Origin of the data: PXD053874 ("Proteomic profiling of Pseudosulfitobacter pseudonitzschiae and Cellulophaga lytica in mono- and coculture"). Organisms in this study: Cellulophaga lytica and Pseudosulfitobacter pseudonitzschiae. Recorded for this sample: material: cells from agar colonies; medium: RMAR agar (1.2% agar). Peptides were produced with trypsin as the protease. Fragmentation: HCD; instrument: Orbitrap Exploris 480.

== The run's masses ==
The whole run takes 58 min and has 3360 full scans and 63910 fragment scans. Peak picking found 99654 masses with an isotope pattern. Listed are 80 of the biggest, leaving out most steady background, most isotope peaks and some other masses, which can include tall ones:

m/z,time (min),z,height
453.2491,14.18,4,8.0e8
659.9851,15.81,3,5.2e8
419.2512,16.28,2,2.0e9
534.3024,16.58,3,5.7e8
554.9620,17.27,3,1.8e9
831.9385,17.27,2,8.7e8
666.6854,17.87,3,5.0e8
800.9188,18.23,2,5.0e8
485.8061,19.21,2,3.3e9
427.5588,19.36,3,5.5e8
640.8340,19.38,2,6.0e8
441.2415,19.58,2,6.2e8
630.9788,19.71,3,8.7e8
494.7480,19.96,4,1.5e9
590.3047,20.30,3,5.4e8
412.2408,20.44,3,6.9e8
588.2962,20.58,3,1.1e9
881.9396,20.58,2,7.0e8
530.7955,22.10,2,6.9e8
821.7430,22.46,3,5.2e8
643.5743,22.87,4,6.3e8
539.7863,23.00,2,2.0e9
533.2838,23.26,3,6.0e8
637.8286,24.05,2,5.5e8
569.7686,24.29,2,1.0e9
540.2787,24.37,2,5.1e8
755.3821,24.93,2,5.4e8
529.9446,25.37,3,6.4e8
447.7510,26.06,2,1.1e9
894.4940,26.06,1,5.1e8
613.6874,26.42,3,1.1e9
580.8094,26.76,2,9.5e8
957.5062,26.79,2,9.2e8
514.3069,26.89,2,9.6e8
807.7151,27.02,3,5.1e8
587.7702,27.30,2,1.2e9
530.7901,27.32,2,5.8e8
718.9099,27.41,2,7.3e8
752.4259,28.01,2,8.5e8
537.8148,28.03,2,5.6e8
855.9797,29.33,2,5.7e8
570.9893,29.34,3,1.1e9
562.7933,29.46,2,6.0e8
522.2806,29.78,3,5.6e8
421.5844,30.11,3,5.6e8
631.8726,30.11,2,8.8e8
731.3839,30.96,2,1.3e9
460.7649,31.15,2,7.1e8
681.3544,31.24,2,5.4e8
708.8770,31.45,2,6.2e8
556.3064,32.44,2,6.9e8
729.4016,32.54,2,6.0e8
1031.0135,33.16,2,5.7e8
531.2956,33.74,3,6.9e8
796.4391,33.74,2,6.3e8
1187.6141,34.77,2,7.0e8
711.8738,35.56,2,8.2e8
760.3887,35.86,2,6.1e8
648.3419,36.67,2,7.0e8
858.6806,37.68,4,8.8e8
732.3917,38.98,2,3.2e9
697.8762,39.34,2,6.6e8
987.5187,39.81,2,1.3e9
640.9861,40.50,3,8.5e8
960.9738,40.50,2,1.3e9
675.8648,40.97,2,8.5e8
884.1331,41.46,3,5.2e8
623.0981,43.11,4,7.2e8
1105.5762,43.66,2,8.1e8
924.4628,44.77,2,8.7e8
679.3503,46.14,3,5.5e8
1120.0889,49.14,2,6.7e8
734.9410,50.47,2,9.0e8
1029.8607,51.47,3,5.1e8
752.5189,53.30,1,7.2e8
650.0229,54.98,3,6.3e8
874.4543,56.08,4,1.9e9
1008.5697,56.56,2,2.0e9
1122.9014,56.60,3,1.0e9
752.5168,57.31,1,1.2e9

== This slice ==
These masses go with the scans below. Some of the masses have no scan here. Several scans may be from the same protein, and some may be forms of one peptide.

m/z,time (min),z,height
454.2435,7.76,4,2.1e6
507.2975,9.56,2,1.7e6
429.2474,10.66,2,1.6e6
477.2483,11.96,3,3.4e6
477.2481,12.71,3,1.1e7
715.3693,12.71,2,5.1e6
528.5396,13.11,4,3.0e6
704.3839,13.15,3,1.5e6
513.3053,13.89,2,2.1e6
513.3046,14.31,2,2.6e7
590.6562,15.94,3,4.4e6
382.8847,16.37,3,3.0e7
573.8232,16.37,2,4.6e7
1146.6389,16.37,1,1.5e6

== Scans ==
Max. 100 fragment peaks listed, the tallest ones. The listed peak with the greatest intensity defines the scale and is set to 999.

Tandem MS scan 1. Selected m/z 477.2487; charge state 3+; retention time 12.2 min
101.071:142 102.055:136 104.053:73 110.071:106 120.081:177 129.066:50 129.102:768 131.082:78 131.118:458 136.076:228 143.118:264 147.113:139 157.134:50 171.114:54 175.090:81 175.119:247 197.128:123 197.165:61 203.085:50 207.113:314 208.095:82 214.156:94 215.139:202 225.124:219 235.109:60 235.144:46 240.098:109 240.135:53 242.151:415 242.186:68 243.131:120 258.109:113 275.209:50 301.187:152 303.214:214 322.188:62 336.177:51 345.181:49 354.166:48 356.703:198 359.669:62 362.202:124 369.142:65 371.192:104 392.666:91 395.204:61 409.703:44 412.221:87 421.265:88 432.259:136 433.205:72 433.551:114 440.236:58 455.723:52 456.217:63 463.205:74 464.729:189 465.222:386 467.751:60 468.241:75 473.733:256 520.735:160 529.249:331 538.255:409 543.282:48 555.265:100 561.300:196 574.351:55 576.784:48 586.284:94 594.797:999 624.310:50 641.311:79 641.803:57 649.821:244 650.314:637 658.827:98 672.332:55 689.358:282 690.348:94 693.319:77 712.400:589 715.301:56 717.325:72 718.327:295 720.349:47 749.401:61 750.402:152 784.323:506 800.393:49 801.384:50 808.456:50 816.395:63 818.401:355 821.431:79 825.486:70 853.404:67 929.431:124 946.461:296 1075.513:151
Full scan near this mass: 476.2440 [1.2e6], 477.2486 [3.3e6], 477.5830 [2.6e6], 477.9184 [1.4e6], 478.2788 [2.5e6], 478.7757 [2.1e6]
Assigned peaks:
101.071: immonium Q
102.055: immonium E
175.119: y1+
214.156: a2+
225.124: b2-NH3+
240.098: int. EQ-H2O
242.151: b2+
258.109: int. EQ
303.214: y2+
336.177: y5-H2O++
345.181: y5++
371.192: int. QLE
409.703: y6++
432.259: y3+
464.729: y7-H2O++
465.222: y7-NH3++
473.733: y7++
529.249: y8-H2O++
538.255: y8++
561.300: y4+
586.284: y9-NH3++
594.797: y9++
649.821: y10-H2O++
650.314: y10-NH3++
658.827: y10++
672.332: y5-NH3+
689.358: y5+
800.393: y6-H2O+
818.401: y6+
929.431: y7-NH3+
946.461: y7+
1075.513: y8+
Likeliest peptide: LQLEQEQEEKR
Est. probability: 99%
Source protein: Translation initiation factor IF-2 (infB, F0RCH9)

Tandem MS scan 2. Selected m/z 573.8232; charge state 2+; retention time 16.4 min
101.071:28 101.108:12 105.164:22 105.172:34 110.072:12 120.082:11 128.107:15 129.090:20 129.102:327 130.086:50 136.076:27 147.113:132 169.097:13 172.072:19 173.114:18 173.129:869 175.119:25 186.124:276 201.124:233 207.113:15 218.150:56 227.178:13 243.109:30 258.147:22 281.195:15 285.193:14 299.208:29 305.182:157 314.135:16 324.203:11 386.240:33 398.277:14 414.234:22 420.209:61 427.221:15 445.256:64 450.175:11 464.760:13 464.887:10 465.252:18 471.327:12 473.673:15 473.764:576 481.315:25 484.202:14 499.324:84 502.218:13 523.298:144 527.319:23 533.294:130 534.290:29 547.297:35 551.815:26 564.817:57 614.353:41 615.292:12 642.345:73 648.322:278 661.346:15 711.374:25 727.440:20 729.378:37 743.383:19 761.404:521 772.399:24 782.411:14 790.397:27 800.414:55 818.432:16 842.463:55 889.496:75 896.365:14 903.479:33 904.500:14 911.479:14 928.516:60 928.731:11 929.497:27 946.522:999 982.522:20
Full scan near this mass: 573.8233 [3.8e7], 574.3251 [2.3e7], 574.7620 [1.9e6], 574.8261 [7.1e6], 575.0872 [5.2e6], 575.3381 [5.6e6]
Assigned peaks:
101.108: immonium K
129.102: y1-H2O+
130.086: y1-NH3+
147.113: y1+
173.129: a2+
186.124: int. GK
201.124: b2+
218.150: y2+
258.147: b3+
285.193: int. VGK
299.208: int. GKI
305.182: y3+
386.240: b4+
398.277: int. VGKI
414.234: int. GKID
420.209: y4+
445.256: y8++
464.760: y9-H2O++
465.252: b9++
471.327: a5+
473.764: y9++
481.315: b5-H2O+
499.324: b5+
523.298: y10++
533.294: y5+
564.817: precursor-H2O++
614.353: b6+
648.322: y6+
727.440: b7+
761.404: y7+
842.463: b8+
889.496: y8+
911.479: b9-H2O+
928.516: y9-H2O+
929.497: b9+
946.522: y9+
982.522: b10-H2O+
Likeliest peptide: TVGKIDLDSAK
Est. probability: 99%
Source protein: Translation initiation factor IF-2 (infB, F0RCH9)

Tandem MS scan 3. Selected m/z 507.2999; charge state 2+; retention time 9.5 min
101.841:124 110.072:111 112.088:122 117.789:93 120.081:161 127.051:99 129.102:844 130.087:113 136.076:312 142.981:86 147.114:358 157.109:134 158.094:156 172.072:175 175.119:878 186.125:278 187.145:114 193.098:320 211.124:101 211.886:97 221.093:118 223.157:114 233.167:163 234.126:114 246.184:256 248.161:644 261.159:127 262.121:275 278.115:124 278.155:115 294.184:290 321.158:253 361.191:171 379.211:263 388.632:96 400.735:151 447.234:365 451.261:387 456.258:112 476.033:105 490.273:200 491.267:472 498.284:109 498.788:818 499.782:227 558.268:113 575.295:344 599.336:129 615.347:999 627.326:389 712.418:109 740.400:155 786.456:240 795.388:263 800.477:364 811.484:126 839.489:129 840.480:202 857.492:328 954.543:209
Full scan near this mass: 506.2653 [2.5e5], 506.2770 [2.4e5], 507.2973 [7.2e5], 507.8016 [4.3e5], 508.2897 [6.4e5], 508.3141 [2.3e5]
Assigned peaks:
112.088: immonium R-NH3
157.109: y1-H2O+
158.094: y1-NH3+
175.119: y1+
211.124: b2-NH3+
498.284: b5+
498.788: precursor-NH3++
627.326: b6+
712.418: a7+
740.400: b7+
786.456: y7+
811.484: a8+
839.489: b8+
840.480: y8-NH3+
857.492: y8+
Likeliest peptide: RAAAQEIVR
Est. probability: 99%
Source protein: Translation initiation factor IF-2 (infB, F0RCH9)

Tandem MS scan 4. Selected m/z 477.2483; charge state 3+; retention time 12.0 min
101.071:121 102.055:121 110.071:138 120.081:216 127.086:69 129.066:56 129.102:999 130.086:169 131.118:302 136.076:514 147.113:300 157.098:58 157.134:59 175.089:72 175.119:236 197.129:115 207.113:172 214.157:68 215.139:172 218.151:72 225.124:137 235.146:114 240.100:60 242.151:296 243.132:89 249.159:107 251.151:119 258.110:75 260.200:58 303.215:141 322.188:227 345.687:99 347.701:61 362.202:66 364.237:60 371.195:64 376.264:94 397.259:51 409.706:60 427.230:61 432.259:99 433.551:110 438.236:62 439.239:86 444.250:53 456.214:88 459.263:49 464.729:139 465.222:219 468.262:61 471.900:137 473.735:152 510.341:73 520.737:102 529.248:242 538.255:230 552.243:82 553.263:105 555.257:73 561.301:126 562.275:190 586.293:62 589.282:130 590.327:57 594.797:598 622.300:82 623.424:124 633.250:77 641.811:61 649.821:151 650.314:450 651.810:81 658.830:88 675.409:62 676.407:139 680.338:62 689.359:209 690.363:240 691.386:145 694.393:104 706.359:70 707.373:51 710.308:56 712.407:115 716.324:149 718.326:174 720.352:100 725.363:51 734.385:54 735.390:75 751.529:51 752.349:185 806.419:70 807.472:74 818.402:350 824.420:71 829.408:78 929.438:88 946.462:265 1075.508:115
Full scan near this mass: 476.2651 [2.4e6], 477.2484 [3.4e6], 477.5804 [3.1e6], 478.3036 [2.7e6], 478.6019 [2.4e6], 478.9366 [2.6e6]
The same precursor as scan 1 and at about the same time. Shared peaks include scan 1's y6+, y6++, y7+, y7++, y8+, y8++, y9++ and y10++.
Assigned peaks:
101.071: immonium Q
102.055: immonium E
175.119: y1+
214.157: a2+
225.124: b2-NH3+
242.151: b2+
303.215: y2+
371.195: int. QLE
409.706: y6++
432.259: y3+
464.729: y7-H2O++
465.222: y7-NH3++
473.735: y7++
529.248: y8-H2O++
538.255: y8++
561.301: y4+
594.797: y9++
649.821: y10-H2O++
650.314: y10-NH3++
658.830: y10++
689.359: y5+
818.402: y6+
929.438: y7-NH3+
946.462: y7+
1075.508: y8+
Likeliest peptide: LQLEQEQEEKR
Est. probability: 99%
Source protein: Translation initiation factor IF-2 (infB, F0RCH9)
Another precursor seems to contribute: KTDKELYDYQK, charge 3, m/z 477.58; its peaks: y1+ 147.113, y3+ 438.236, y4+ 553.263, y5+ 716.324, y6+ 829.408

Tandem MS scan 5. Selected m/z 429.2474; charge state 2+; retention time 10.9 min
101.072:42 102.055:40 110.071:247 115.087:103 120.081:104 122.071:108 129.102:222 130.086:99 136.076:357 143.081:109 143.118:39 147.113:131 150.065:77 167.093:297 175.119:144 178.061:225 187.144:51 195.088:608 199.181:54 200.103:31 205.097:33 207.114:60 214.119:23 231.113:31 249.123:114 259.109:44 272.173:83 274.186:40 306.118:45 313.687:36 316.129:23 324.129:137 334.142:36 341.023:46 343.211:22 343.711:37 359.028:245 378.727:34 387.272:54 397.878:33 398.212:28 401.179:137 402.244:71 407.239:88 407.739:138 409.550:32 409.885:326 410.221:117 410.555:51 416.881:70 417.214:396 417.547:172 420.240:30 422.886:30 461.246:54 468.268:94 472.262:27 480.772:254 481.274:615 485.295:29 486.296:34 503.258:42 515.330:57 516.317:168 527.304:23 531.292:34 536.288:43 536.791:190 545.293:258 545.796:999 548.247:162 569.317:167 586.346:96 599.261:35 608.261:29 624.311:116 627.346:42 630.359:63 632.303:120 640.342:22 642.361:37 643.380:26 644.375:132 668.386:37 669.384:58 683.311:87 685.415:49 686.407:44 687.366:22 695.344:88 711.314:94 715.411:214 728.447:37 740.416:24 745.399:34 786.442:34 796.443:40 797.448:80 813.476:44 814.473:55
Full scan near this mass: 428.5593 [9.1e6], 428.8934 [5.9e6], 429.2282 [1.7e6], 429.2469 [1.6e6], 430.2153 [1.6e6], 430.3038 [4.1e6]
Assigned peaks:
101.072: immonium Q
102.055: immonium E
115.087: a2+
143.081: b2+
175.119: y1+
214.119: b3+
274.186: y2+
313.687: y5-H2O++
387.272: y3+
420.240: precursor-H2O++
516.317: y4+
627.346: y5-NH3+
644.375: y5+
715.411: y6+
786.442: y7+
Likeliest peptide: AAAQEIVR
Est. probability: 90%
Source protein: Translation initiation factor IF-2 (infB, F0RCH9)

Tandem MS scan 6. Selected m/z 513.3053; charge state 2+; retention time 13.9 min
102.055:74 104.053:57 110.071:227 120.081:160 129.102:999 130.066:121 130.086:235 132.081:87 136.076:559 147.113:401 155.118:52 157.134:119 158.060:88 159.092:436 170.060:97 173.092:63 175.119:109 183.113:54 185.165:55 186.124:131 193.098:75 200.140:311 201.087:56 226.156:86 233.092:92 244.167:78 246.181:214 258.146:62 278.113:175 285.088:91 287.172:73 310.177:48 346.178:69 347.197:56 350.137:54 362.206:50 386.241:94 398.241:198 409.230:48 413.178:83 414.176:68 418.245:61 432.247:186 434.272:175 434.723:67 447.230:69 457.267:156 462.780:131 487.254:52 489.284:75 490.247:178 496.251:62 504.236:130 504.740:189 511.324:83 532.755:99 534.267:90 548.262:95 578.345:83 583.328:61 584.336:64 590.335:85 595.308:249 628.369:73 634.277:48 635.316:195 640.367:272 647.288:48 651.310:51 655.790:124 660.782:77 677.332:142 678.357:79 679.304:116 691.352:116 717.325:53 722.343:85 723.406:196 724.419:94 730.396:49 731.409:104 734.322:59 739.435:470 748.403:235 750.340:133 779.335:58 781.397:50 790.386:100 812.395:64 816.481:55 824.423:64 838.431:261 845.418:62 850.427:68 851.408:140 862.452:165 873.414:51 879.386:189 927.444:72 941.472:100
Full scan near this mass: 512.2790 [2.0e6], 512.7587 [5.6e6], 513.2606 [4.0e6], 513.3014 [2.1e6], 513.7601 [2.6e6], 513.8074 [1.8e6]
Assigned peaks:
102.055: immonium E
129.102: y1-H2O+
130.086: y1-NH3+
147.113: y1+
226.156: y2-H2O+
244.167: y2+
258.146: b5++
287.172: b3+
386.241: b4+
398.241: y4+
434.272: y8++
462.780: y9++
511.324: y5+
628.369: b6+
640.367: y6+
739.435: y7+
Likeliest peptide: TGKVELPGPK
Est. probability: 99%
Source protein: Translation initiation factor IF-2 (infB, F0RCH9)

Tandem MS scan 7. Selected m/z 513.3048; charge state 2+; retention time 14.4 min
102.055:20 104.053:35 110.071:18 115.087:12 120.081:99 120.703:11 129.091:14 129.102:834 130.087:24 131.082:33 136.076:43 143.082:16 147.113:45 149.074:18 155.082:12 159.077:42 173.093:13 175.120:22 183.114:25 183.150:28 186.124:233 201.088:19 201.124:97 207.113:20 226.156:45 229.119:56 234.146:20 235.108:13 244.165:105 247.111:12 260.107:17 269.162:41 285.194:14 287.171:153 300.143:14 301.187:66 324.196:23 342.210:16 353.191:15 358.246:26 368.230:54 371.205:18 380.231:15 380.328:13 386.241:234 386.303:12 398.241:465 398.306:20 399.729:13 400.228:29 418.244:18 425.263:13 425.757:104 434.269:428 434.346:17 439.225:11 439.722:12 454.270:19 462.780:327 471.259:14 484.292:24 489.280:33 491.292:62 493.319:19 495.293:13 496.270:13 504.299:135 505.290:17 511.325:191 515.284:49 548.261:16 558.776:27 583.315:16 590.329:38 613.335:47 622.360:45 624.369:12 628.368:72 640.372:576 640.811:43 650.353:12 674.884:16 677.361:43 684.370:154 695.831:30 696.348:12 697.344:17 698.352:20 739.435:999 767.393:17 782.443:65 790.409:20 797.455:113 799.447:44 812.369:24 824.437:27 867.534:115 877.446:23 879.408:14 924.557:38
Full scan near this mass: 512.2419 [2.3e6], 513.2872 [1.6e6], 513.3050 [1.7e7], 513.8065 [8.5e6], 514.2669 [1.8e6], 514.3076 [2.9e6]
Same precursor as scan 6. Recurring here: that scan's y1+, y2+, y4+, y5+, y6+, y7+, y8++ and y9++.
Assigned peaks:
102.055: immonium E
129.102: y1-H2O+
130.087: y1-NH3+
131.082: a2+
147.113: y1+
155.082: int. PG
159.077: b2+
186.124: int. GK
226.156: y2-H2O+
244.165: y2+
269.162: b3-H2O+
285.194: int. GKV
287.171: b3+
301.187: y3+
358.246: a4+
368.230: b4-H2O+
380.231: y4-H2O+
386.241: b4+
398.241: y4+
425.263: y8-H2O++
425.757: y8-NH3++
434.269: y8++
454.270: y9-NH3++
462.780: y9++
504.299: precursor-H2O++
511.325: y5+
515.284: b5+
622.360: y6-H2O+
628.368: b6+
640.372: y6+
739.435: y7+
782.443: b8+
867.534: y8+
924.557: y9+
Likeliest peptide: TGKVELPGPK
Est. probability: 99%
Source protein: Translation initiation factor IF-2 (infB, F0RCH9)
Another precursor seems to contribute: EVIAELHSK, charge 2, m/z 513.28; its peaks: b2+ 229.119, y2+ 234.146, y3+ 371.205, y4+ 484.292, y5+ 613.335, y6+ 684.370, y7+ 797.455

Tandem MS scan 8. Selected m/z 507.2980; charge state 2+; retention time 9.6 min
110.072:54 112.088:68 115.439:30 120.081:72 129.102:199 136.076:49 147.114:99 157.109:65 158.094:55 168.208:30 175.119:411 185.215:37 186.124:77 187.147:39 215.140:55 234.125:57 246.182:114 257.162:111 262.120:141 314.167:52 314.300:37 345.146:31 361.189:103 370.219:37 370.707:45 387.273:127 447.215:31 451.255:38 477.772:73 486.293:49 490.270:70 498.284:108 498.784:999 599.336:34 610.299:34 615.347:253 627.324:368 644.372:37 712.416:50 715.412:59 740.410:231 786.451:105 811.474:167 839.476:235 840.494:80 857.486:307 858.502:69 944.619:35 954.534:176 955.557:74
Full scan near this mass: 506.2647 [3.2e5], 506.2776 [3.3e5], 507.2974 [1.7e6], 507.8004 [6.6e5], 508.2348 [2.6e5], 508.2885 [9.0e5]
Same precursor as scan 3 and at about the same time. Recurring here: that scan's b5+, b6+, b7+, b8+, y1+, y7+ and y8+.
Assigned peaks:
112.088: immonium R-NH3
157.109: y1-H2O+
158.094: y1-NH3+
175.119: y1+
257.162: y2-NH3+
314.167: b6++
370.219: b4+
370.707: b7++
387.273: y3+
498.284: b5+
498.784: precursor-NH3++
610.299: b6-NH3+
627.324: b6+
644.372: y5+
712.416: a7+
715.412: y6+
740.410: b7+
786.451: y7+
839.476: b8+
857.486: y8+
Likeliest peptide: RAAAQEIVR
Est. probability: 99%
Source protein: Translation initiation factor IF-2 (infB, F0RCH9)

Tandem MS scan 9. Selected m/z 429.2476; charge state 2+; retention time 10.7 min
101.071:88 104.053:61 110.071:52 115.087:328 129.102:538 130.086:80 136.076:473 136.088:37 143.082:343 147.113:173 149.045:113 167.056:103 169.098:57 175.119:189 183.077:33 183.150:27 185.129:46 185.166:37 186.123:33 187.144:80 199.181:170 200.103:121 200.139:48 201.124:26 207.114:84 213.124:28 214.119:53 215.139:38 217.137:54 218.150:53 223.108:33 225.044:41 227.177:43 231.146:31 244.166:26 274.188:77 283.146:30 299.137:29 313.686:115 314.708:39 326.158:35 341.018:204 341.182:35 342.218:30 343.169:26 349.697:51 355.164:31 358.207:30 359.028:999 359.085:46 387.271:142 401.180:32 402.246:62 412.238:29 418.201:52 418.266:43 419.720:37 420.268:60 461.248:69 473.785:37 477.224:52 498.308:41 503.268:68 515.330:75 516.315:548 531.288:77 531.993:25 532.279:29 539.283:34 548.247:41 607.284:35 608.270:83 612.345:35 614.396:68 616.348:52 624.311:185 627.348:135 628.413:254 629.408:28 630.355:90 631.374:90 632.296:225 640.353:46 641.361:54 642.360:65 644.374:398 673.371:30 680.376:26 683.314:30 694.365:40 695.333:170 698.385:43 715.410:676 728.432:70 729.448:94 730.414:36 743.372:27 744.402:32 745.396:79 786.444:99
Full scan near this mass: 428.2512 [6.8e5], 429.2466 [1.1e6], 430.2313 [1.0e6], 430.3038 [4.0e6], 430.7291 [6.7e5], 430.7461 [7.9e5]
Same precursor as scan 5 and at about the same time. Shared peaks include that scan's b3+, y1+, y2+, y3+, y4+, y5+, y6+ and y7+.
Assigned peaks:
101.071: immonium Q
115.087: a2+
143.082: b2+
175.119: y1+
186.123: a3+
214.119: b3+
274.188: y2+
313.686: y5-H2O++
349.697: y6-NH3++
358.207: y6++
387.271: y3+
498.308: y4-H2O+
516.315: y4+
627.348: y5-NH3+
644.374: y5+
698.385: y6-NH3+
715.410: y6+
786.444: y7+
Likeliest peptide: AAAQEIVR
Est. probability: 99%
Source protein: Translation initiation factor IF-2 (infB, F0RCH9)

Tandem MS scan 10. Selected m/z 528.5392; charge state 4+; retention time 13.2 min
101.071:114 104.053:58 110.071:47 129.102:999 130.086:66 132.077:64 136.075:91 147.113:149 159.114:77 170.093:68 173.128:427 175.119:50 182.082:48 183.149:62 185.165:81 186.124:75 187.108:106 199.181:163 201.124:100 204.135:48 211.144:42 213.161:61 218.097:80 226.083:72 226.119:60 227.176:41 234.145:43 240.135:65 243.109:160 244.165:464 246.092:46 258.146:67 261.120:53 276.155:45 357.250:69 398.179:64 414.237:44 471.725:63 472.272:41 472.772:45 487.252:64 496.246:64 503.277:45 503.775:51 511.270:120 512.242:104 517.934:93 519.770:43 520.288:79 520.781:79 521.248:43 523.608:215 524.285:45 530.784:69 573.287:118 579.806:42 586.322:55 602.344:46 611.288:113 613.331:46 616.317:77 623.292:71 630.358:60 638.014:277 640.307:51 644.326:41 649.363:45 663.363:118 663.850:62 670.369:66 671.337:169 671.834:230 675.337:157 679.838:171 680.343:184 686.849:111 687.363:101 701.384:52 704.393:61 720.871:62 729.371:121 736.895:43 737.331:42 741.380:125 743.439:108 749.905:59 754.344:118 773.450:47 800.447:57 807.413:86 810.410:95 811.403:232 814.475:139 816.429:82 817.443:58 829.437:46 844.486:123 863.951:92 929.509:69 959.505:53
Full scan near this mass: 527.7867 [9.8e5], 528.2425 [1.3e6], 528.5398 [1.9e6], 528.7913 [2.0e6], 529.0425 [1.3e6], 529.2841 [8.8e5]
Compared with scan 2, the neutral mass is about 964.50 Da heavier. Shared peaks include that scan's b2+, b3+ and y1+.
Assigned peaks:
129.102: y1-H2O+
130.086: y1-NH3+
147.113: y1+
173.128: a2+
201.124: b2+
240.135: b3-H2O+
258.146: b3+
276.155: y2+
503.277: y19++++
524.285: precursor-NH3++++
573.287: y5+
613.331: b12-NH3++
644.326: y6+
741.380: y7+
Likeliest peptide: TVGKIDLDSAKNKPAPAEEK
Est. probability: 90%
Source protein: Translation initiation factor IF-2 (infB, F0RCH9)

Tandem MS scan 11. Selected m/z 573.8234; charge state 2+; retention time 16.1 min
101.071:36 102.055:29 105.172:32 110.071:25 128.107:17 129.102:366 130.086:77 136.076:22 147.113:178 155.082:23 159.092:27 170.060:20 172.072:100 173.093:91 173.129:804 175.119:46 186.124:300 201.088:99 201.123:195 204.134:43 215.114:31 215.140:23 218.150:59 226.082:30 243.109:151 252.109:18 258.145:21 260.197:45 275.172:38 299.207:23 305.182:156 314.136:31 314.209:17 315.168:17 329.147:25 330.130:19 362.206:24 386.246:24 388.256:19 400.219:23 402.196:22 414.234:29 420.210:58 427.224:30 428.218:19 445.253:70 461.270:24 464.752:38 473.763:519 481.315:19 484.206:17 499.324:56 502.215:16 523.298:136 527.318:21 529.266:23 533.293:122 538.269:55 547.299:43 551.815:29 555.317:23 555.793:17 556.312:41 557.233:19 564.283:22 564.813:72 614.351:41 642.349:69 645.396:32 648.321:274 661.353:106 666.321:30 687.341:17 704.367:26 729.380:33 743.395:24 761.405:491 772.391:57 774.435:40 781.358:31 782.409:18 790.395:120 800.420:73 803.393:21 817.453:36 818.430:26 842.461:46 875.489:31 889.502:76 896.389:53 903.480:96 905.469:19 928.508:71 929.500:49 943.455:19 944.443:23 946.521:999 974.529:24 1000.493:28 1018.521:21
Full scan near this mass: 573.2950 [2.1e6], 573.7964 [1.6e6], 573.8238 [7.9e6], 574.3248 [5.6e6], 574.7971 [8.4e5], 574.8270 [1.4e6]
Same precursor as scan 2 and at about the same time. Recurring here: that scan's y5+, y6+, y7+, y8+, y8++, y9+, y9++ and y10++.
Assigned peaks:
129.102: y1-H2O+
130.086: y1-NH3+
147.113: y1+
173.129: a2+
186.124: int. GK
201.123: b2+
218.150: y2+
258.145: b3+
299.207: int. GKI
305.182: y3+
402.196: y4-H2O+
414.234: int. GKID
420.210: y4+
445.253: y8++
473.763: y9++
481.315: b5-H2O+
499.324: b5+
523.298: y10++
533.293: y5+
564.813: precursor-H2O++
614.351: b6+
648.321: y6+
743.395: y7-H2O+
761.405: y7+
842.461: b8+
889.502: y8+
928.508: y9-H2O+
929.500: b9+
946.521: y9+
Likeliest peptide: TVGKIDLDSAK
Est. probability: 99%
Source protein: Translation initiation factor IF-2 (infB, F0RCH9)

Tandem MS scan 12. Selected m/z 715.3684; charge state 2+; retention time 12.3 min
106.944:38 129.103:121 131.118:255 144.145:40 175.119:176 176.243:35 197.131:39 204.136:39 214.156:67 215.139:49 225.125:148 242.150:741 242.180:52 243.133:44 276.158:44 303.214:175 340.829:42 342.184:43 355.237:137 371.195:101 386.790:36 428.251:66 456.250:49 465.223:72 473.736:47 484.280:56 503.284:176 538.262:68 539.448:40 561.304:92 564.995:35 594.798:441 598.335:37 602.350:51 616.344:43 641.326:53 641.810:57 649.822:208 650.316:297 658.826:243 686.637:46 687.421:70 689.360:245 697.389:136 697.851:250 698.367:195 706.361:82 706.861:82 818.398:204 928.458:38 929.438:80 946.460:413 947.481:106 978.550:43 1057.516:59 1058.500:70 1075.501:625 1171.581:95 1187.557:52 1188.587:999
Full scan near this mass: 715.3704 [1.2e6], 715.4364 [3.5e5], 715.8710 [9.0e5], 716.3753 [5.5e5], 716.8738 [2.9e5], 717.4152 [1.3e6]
The same neutral mass as scan 4, in a different charge state and at about the same time. The peaks in common include that scan's y5+, y6+, y7+, y7++, y8+, y8++, y9++ and y10++.
Assigned peaks:
175.119: y1+
214.156: a2+
215.139: int. LE-CO
225.125: b2-NH3+
242.150: b2+
243.133: int. LE
303.214: y2+
355.237: b3+
371.195: int. QLE
465.223: y7-NH3++
473.736: y7++
484.280: b4+
538.262: y8++
561.304: y4+
594.798: y9++
649.822: y10-H2O++
650.316: y10-NH3++
658.826: y10++
689.360: y5+
706.361: precursor-H2O++
706.861: precursor-NH3++
818.398: y6+
928.458: y7-H2O+
929.438: y7-NH3+
946.460: y7+
1075.501: y8+
1188.587: y9+
Likeliest peptide: LQLEQEQEEKR
Est. probability: 99%
Source protein: Translation initiation factor IF-2 (infB, F0RCH9)

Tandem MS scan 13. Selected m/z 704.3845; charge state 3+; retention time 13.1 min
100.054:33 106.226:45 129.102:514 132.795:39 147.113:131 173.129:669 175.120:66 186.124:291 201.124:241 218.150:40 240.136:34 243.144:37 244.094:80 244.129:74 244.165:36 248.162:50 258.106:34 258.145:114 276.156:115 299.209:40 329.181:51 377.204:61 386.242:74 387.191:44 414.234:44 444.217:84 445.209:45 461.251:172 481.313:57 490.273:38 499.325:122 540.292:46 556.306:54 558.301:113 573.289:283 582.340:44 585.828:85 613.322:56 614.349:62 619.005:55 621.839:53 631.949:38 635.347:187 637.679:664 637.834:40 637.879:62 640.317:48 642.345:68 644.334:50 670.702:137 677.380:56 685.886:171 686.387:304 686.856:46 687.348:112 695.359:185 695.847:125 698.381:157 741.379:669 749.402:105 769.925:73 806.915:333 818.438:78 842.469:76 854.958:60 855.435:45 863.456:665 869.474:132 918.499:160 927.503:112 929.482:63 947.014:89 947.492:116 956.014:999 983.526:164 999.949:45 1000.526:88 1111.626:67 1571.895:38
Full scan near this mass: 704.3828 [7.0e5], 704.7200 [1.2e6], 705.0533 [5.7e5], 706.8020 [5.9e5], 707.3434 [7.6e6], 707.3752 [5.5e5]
Same neutral mass as scan 10, in a different charge state and at about the same time. Shared peaks include scan 10's b2+, b3+, y1+, y2+, y5+, y6+ and y7+.
Assigned peaks:
129.102: y1-H2O+
147.113: y1+
173.129: a2+
186.124: int. GK
201.124: b2+
240.136: b3-H2O+
243.144: int. KN
258.145: b3+
276.156: y2+
299.209: int. GKI
386.242: b4+
387.191: y3-H2O+
414.234: int. GKID
481.313: b5-H2O+
499.325: b5+
556.306: y10++
573.289: y5+
613.322: b12-NH3++
614.349: b6+
621.839: b12++
635.347: y12++
637.679: y18+++
644.334: y6+
670.702: y19+++
677.380: b13-NH3++
685.886: b13++
698.381: precursor-H2O+++
741.379: y7+
749.402: y14++
769.925: b15++
806.915: y15++
842.469: b8+
863.456: y16++
869.474: y8+
918.499: b18++
927.503: y17++
947.014: y18-H2O++
947.492: y18-NH3++
956.014: y18++
983.526: y9+
1000.526: b10+
1111.626: y10+
Likeliest peptide: TVGKIDLDSAKNKPAPAEEK
Est. probability: 99%
Source protein: Translation initiation factor IF-2 (infB, F0RCH9)

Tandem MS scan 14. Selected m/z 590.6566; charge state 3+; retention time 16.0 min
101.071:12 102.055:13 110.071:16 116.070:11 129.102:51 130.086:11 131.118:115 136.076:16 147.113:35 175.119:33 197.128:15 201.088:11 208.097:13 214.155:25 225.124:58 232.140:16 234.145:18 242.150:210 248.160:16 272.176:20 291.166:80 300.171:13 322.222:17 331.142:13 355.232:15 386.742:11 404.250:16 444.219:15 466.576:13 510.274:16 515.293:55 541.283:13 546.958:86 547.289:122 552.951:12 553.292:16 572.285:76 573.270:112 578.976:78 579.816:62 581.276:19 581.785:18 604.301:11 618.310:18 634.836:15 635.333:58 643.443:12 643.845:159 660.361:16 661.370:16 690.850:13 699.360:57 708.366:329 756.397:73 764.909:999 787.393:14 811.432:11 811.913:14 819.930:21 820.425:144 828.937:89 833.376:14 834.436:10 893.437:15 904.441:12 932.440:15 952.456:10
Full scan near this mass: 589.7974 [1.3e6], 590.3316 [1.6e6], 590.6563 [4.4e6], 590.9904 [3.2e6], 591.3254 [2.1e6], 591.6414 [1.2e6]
Compared with scan 1, this peptide measures about 340.22 Da heavier. Shared peaks include scan 1's b2+ and y1+. Moved by the same mass, divided by the ion's charge: that scan's y2+ to 643.443 (y5+ here), y5++ to 515.293 (y8++ here), y6++ to 579.816 (y9++ here), y7++ to 643.845 (y10++ here), y8++ to 708.366 (y11++ here).
Assigned peaks:
101.071: immonium Q
102.055: immonium E
175.119: y1+
214.155: a2+
225.124: b2-NH3+
242.150: b2+
322.222: y5++
355.232: b3+
386.742: y6++
510.274: y12+++
515.293: y8++
579.816: y9++
634.836: y10-H2O++
635.333: y10-NH3++
643.443: y5+
643.845: y10++
699.360: y11-H2O++
708.366: y11++
756.397: y12-NH3++
764.909: y12++
819.930: y13-H2O++
820.425: y13-NH3++
828.937: y13++
Likeliest peptide: LQLEQEQEEKRLAR
Est. probability: 99%
Source protein: Translation initiation factor IF-2 (infB, F0RCH9)

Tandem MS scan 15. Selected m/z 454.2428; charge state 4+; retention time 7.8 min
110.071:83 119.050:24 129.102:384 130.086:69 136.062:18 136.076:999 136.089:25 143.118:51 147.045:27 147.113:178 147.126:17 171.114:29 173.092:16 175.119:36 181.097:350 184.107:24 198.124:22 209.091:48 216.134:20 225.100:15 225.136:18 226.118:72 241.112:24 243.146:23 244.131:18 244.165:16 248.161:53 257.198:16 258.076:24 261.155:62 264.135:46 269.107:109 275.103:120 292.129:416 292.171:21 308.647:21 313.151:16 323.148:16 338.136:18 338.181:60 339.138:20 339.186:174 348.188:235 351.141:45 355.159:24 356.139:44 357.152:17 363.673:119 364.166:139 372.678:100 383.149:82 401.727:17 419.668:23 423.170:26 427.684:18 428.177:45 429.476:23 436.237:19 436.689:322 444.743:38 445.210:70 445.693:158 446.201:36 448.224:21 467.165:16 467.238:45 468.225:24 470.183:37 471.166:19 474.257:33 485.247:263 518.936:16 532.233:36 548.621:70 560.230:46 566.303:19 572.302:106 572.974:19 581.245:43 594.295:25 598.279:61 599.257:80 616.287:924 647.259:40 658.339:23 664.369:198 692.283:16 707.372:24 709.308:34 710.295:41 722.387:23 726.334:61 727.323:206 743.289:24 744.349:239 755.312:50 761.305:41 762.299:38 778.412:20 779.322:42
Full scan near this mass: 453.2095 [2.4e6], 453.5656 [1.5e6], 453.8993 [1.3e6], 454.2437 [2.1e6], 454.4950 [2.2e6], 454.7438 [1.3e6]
Assigned peaks:
129.102: y1-H2O+
130.086: y1-NH3+
143.118: a2+
147.113: y1+
171.114: b2+
248.161: y2+
429.476: y15++++
474.257: y4+
548.621: y14+++
572.302: y15+++
594.295: y10++
658.339: y11++
722.387: y12++
Likeliest peptide: VAAEKKPEETKEPETK
Est. probability: 40%
Source protein: Translation initiation factor IF-2 (infB, F0RCH9), if the peptide is right

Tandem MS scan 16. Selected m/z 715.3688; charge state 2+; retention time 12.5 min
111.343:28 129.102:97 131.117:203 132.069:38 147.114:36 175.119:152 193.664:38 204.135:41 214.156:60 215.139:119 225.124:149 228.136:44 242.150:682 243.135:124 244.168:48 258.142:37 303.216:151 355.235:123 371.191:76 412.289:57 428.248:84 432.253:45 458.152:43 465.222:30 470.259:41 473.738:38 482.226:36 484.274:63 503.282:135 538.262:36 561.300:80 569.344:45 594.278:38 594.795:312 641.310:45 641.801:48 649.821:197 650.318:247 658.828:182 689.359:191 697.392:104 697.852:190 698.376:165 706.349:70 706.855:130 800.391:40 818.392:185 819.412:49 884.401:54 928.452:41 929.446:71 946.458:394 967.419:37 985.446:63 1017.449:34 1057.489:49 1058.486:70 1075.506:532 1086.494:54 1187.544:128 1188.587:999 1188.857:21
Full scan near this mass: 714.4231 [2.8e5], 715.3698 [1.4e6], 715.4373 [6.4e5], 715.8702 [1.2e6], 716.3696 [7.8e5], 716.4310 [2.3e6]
The same neutral mass as scan 4, in a different charge state. Recurring here: that scan's y5+, y6+, y7+, y7++, y8+, y8++, y9++ and y10++.
Assigned peaks:
175.119: y1+
214.156: a2+
215.139: int. LE-CO
225.124: b2-NH3+
242.150: b2+
243.135: int. LE
303.216: y2+
355.235: b3+
371.191: int. QLE
432.253: y3+
465.222: y7-NH3++
473.738: y7++
484.274: b4+
538.262: y8++
561.300: y4+
594.795: y9++
649.821: y10-H2O++
650.318: y10-NH3++
658.828: y10++
689.359: y5+
706.855: precursor-NH3++
800.391: y6-H2O+
818.392: y6+
928.452: y7-H2O+
929.446: y7-NH3+
946.458: y7+
1057.489: y8-H2O+
1058.486: y8-NH3+
1075.506: y8+
1188.587: y9+
Likeliest peptide: LQLEQEQEEKR
Est. probability: 99%
Source protein: Translation initiation factor IF-2 (infB, F0RCH9)

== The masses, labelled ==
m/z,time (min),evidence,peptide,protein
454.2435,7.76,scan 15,VAAEKKPEETKEPETK (only a guess),"infB, if the peptide is right"
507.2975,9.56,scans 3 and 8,RAAAQEIVR,infB
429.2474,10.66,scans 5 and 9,AAAQEIVR,infB
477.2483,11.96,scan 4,LQLEQEQEEKR,infB
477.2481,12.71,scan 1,LQLEQEQEEKR,infB
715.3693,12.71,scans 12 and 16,LQLEQEQEEKR,infB
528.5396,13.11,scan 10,TVGKIDLDSAKNKPAPAEEK,infB
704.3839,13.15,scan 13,TVGKIDLDSAKNKPAPAEEK,infB
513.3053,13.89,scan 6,TGKVELPGPK,infB
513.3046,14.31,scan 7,TGKVELPGPK,infB
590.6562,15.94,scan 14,LQLEQEQEEKRLAR,infB
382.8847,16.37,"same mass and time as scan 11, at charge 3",TVGKIDLDSAK,infB
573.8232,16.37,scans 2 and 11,TVGKIDLDSAK,infB
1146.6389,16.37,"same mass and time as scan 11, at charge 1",TVGKIDLDSAK,infB

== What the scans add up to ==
- Scans 1, 2, 3, 4, 5, 6, 7, 8, 9, 10, 11, 12, 13, 14 and 16: 7 peptides of Translation initiation factor IF-2 (infB, F0RCH9). These scans cover residues 80-93, 96-104, 114-133 and 168-177 of its 947 residues. Scan 15 may belong here too.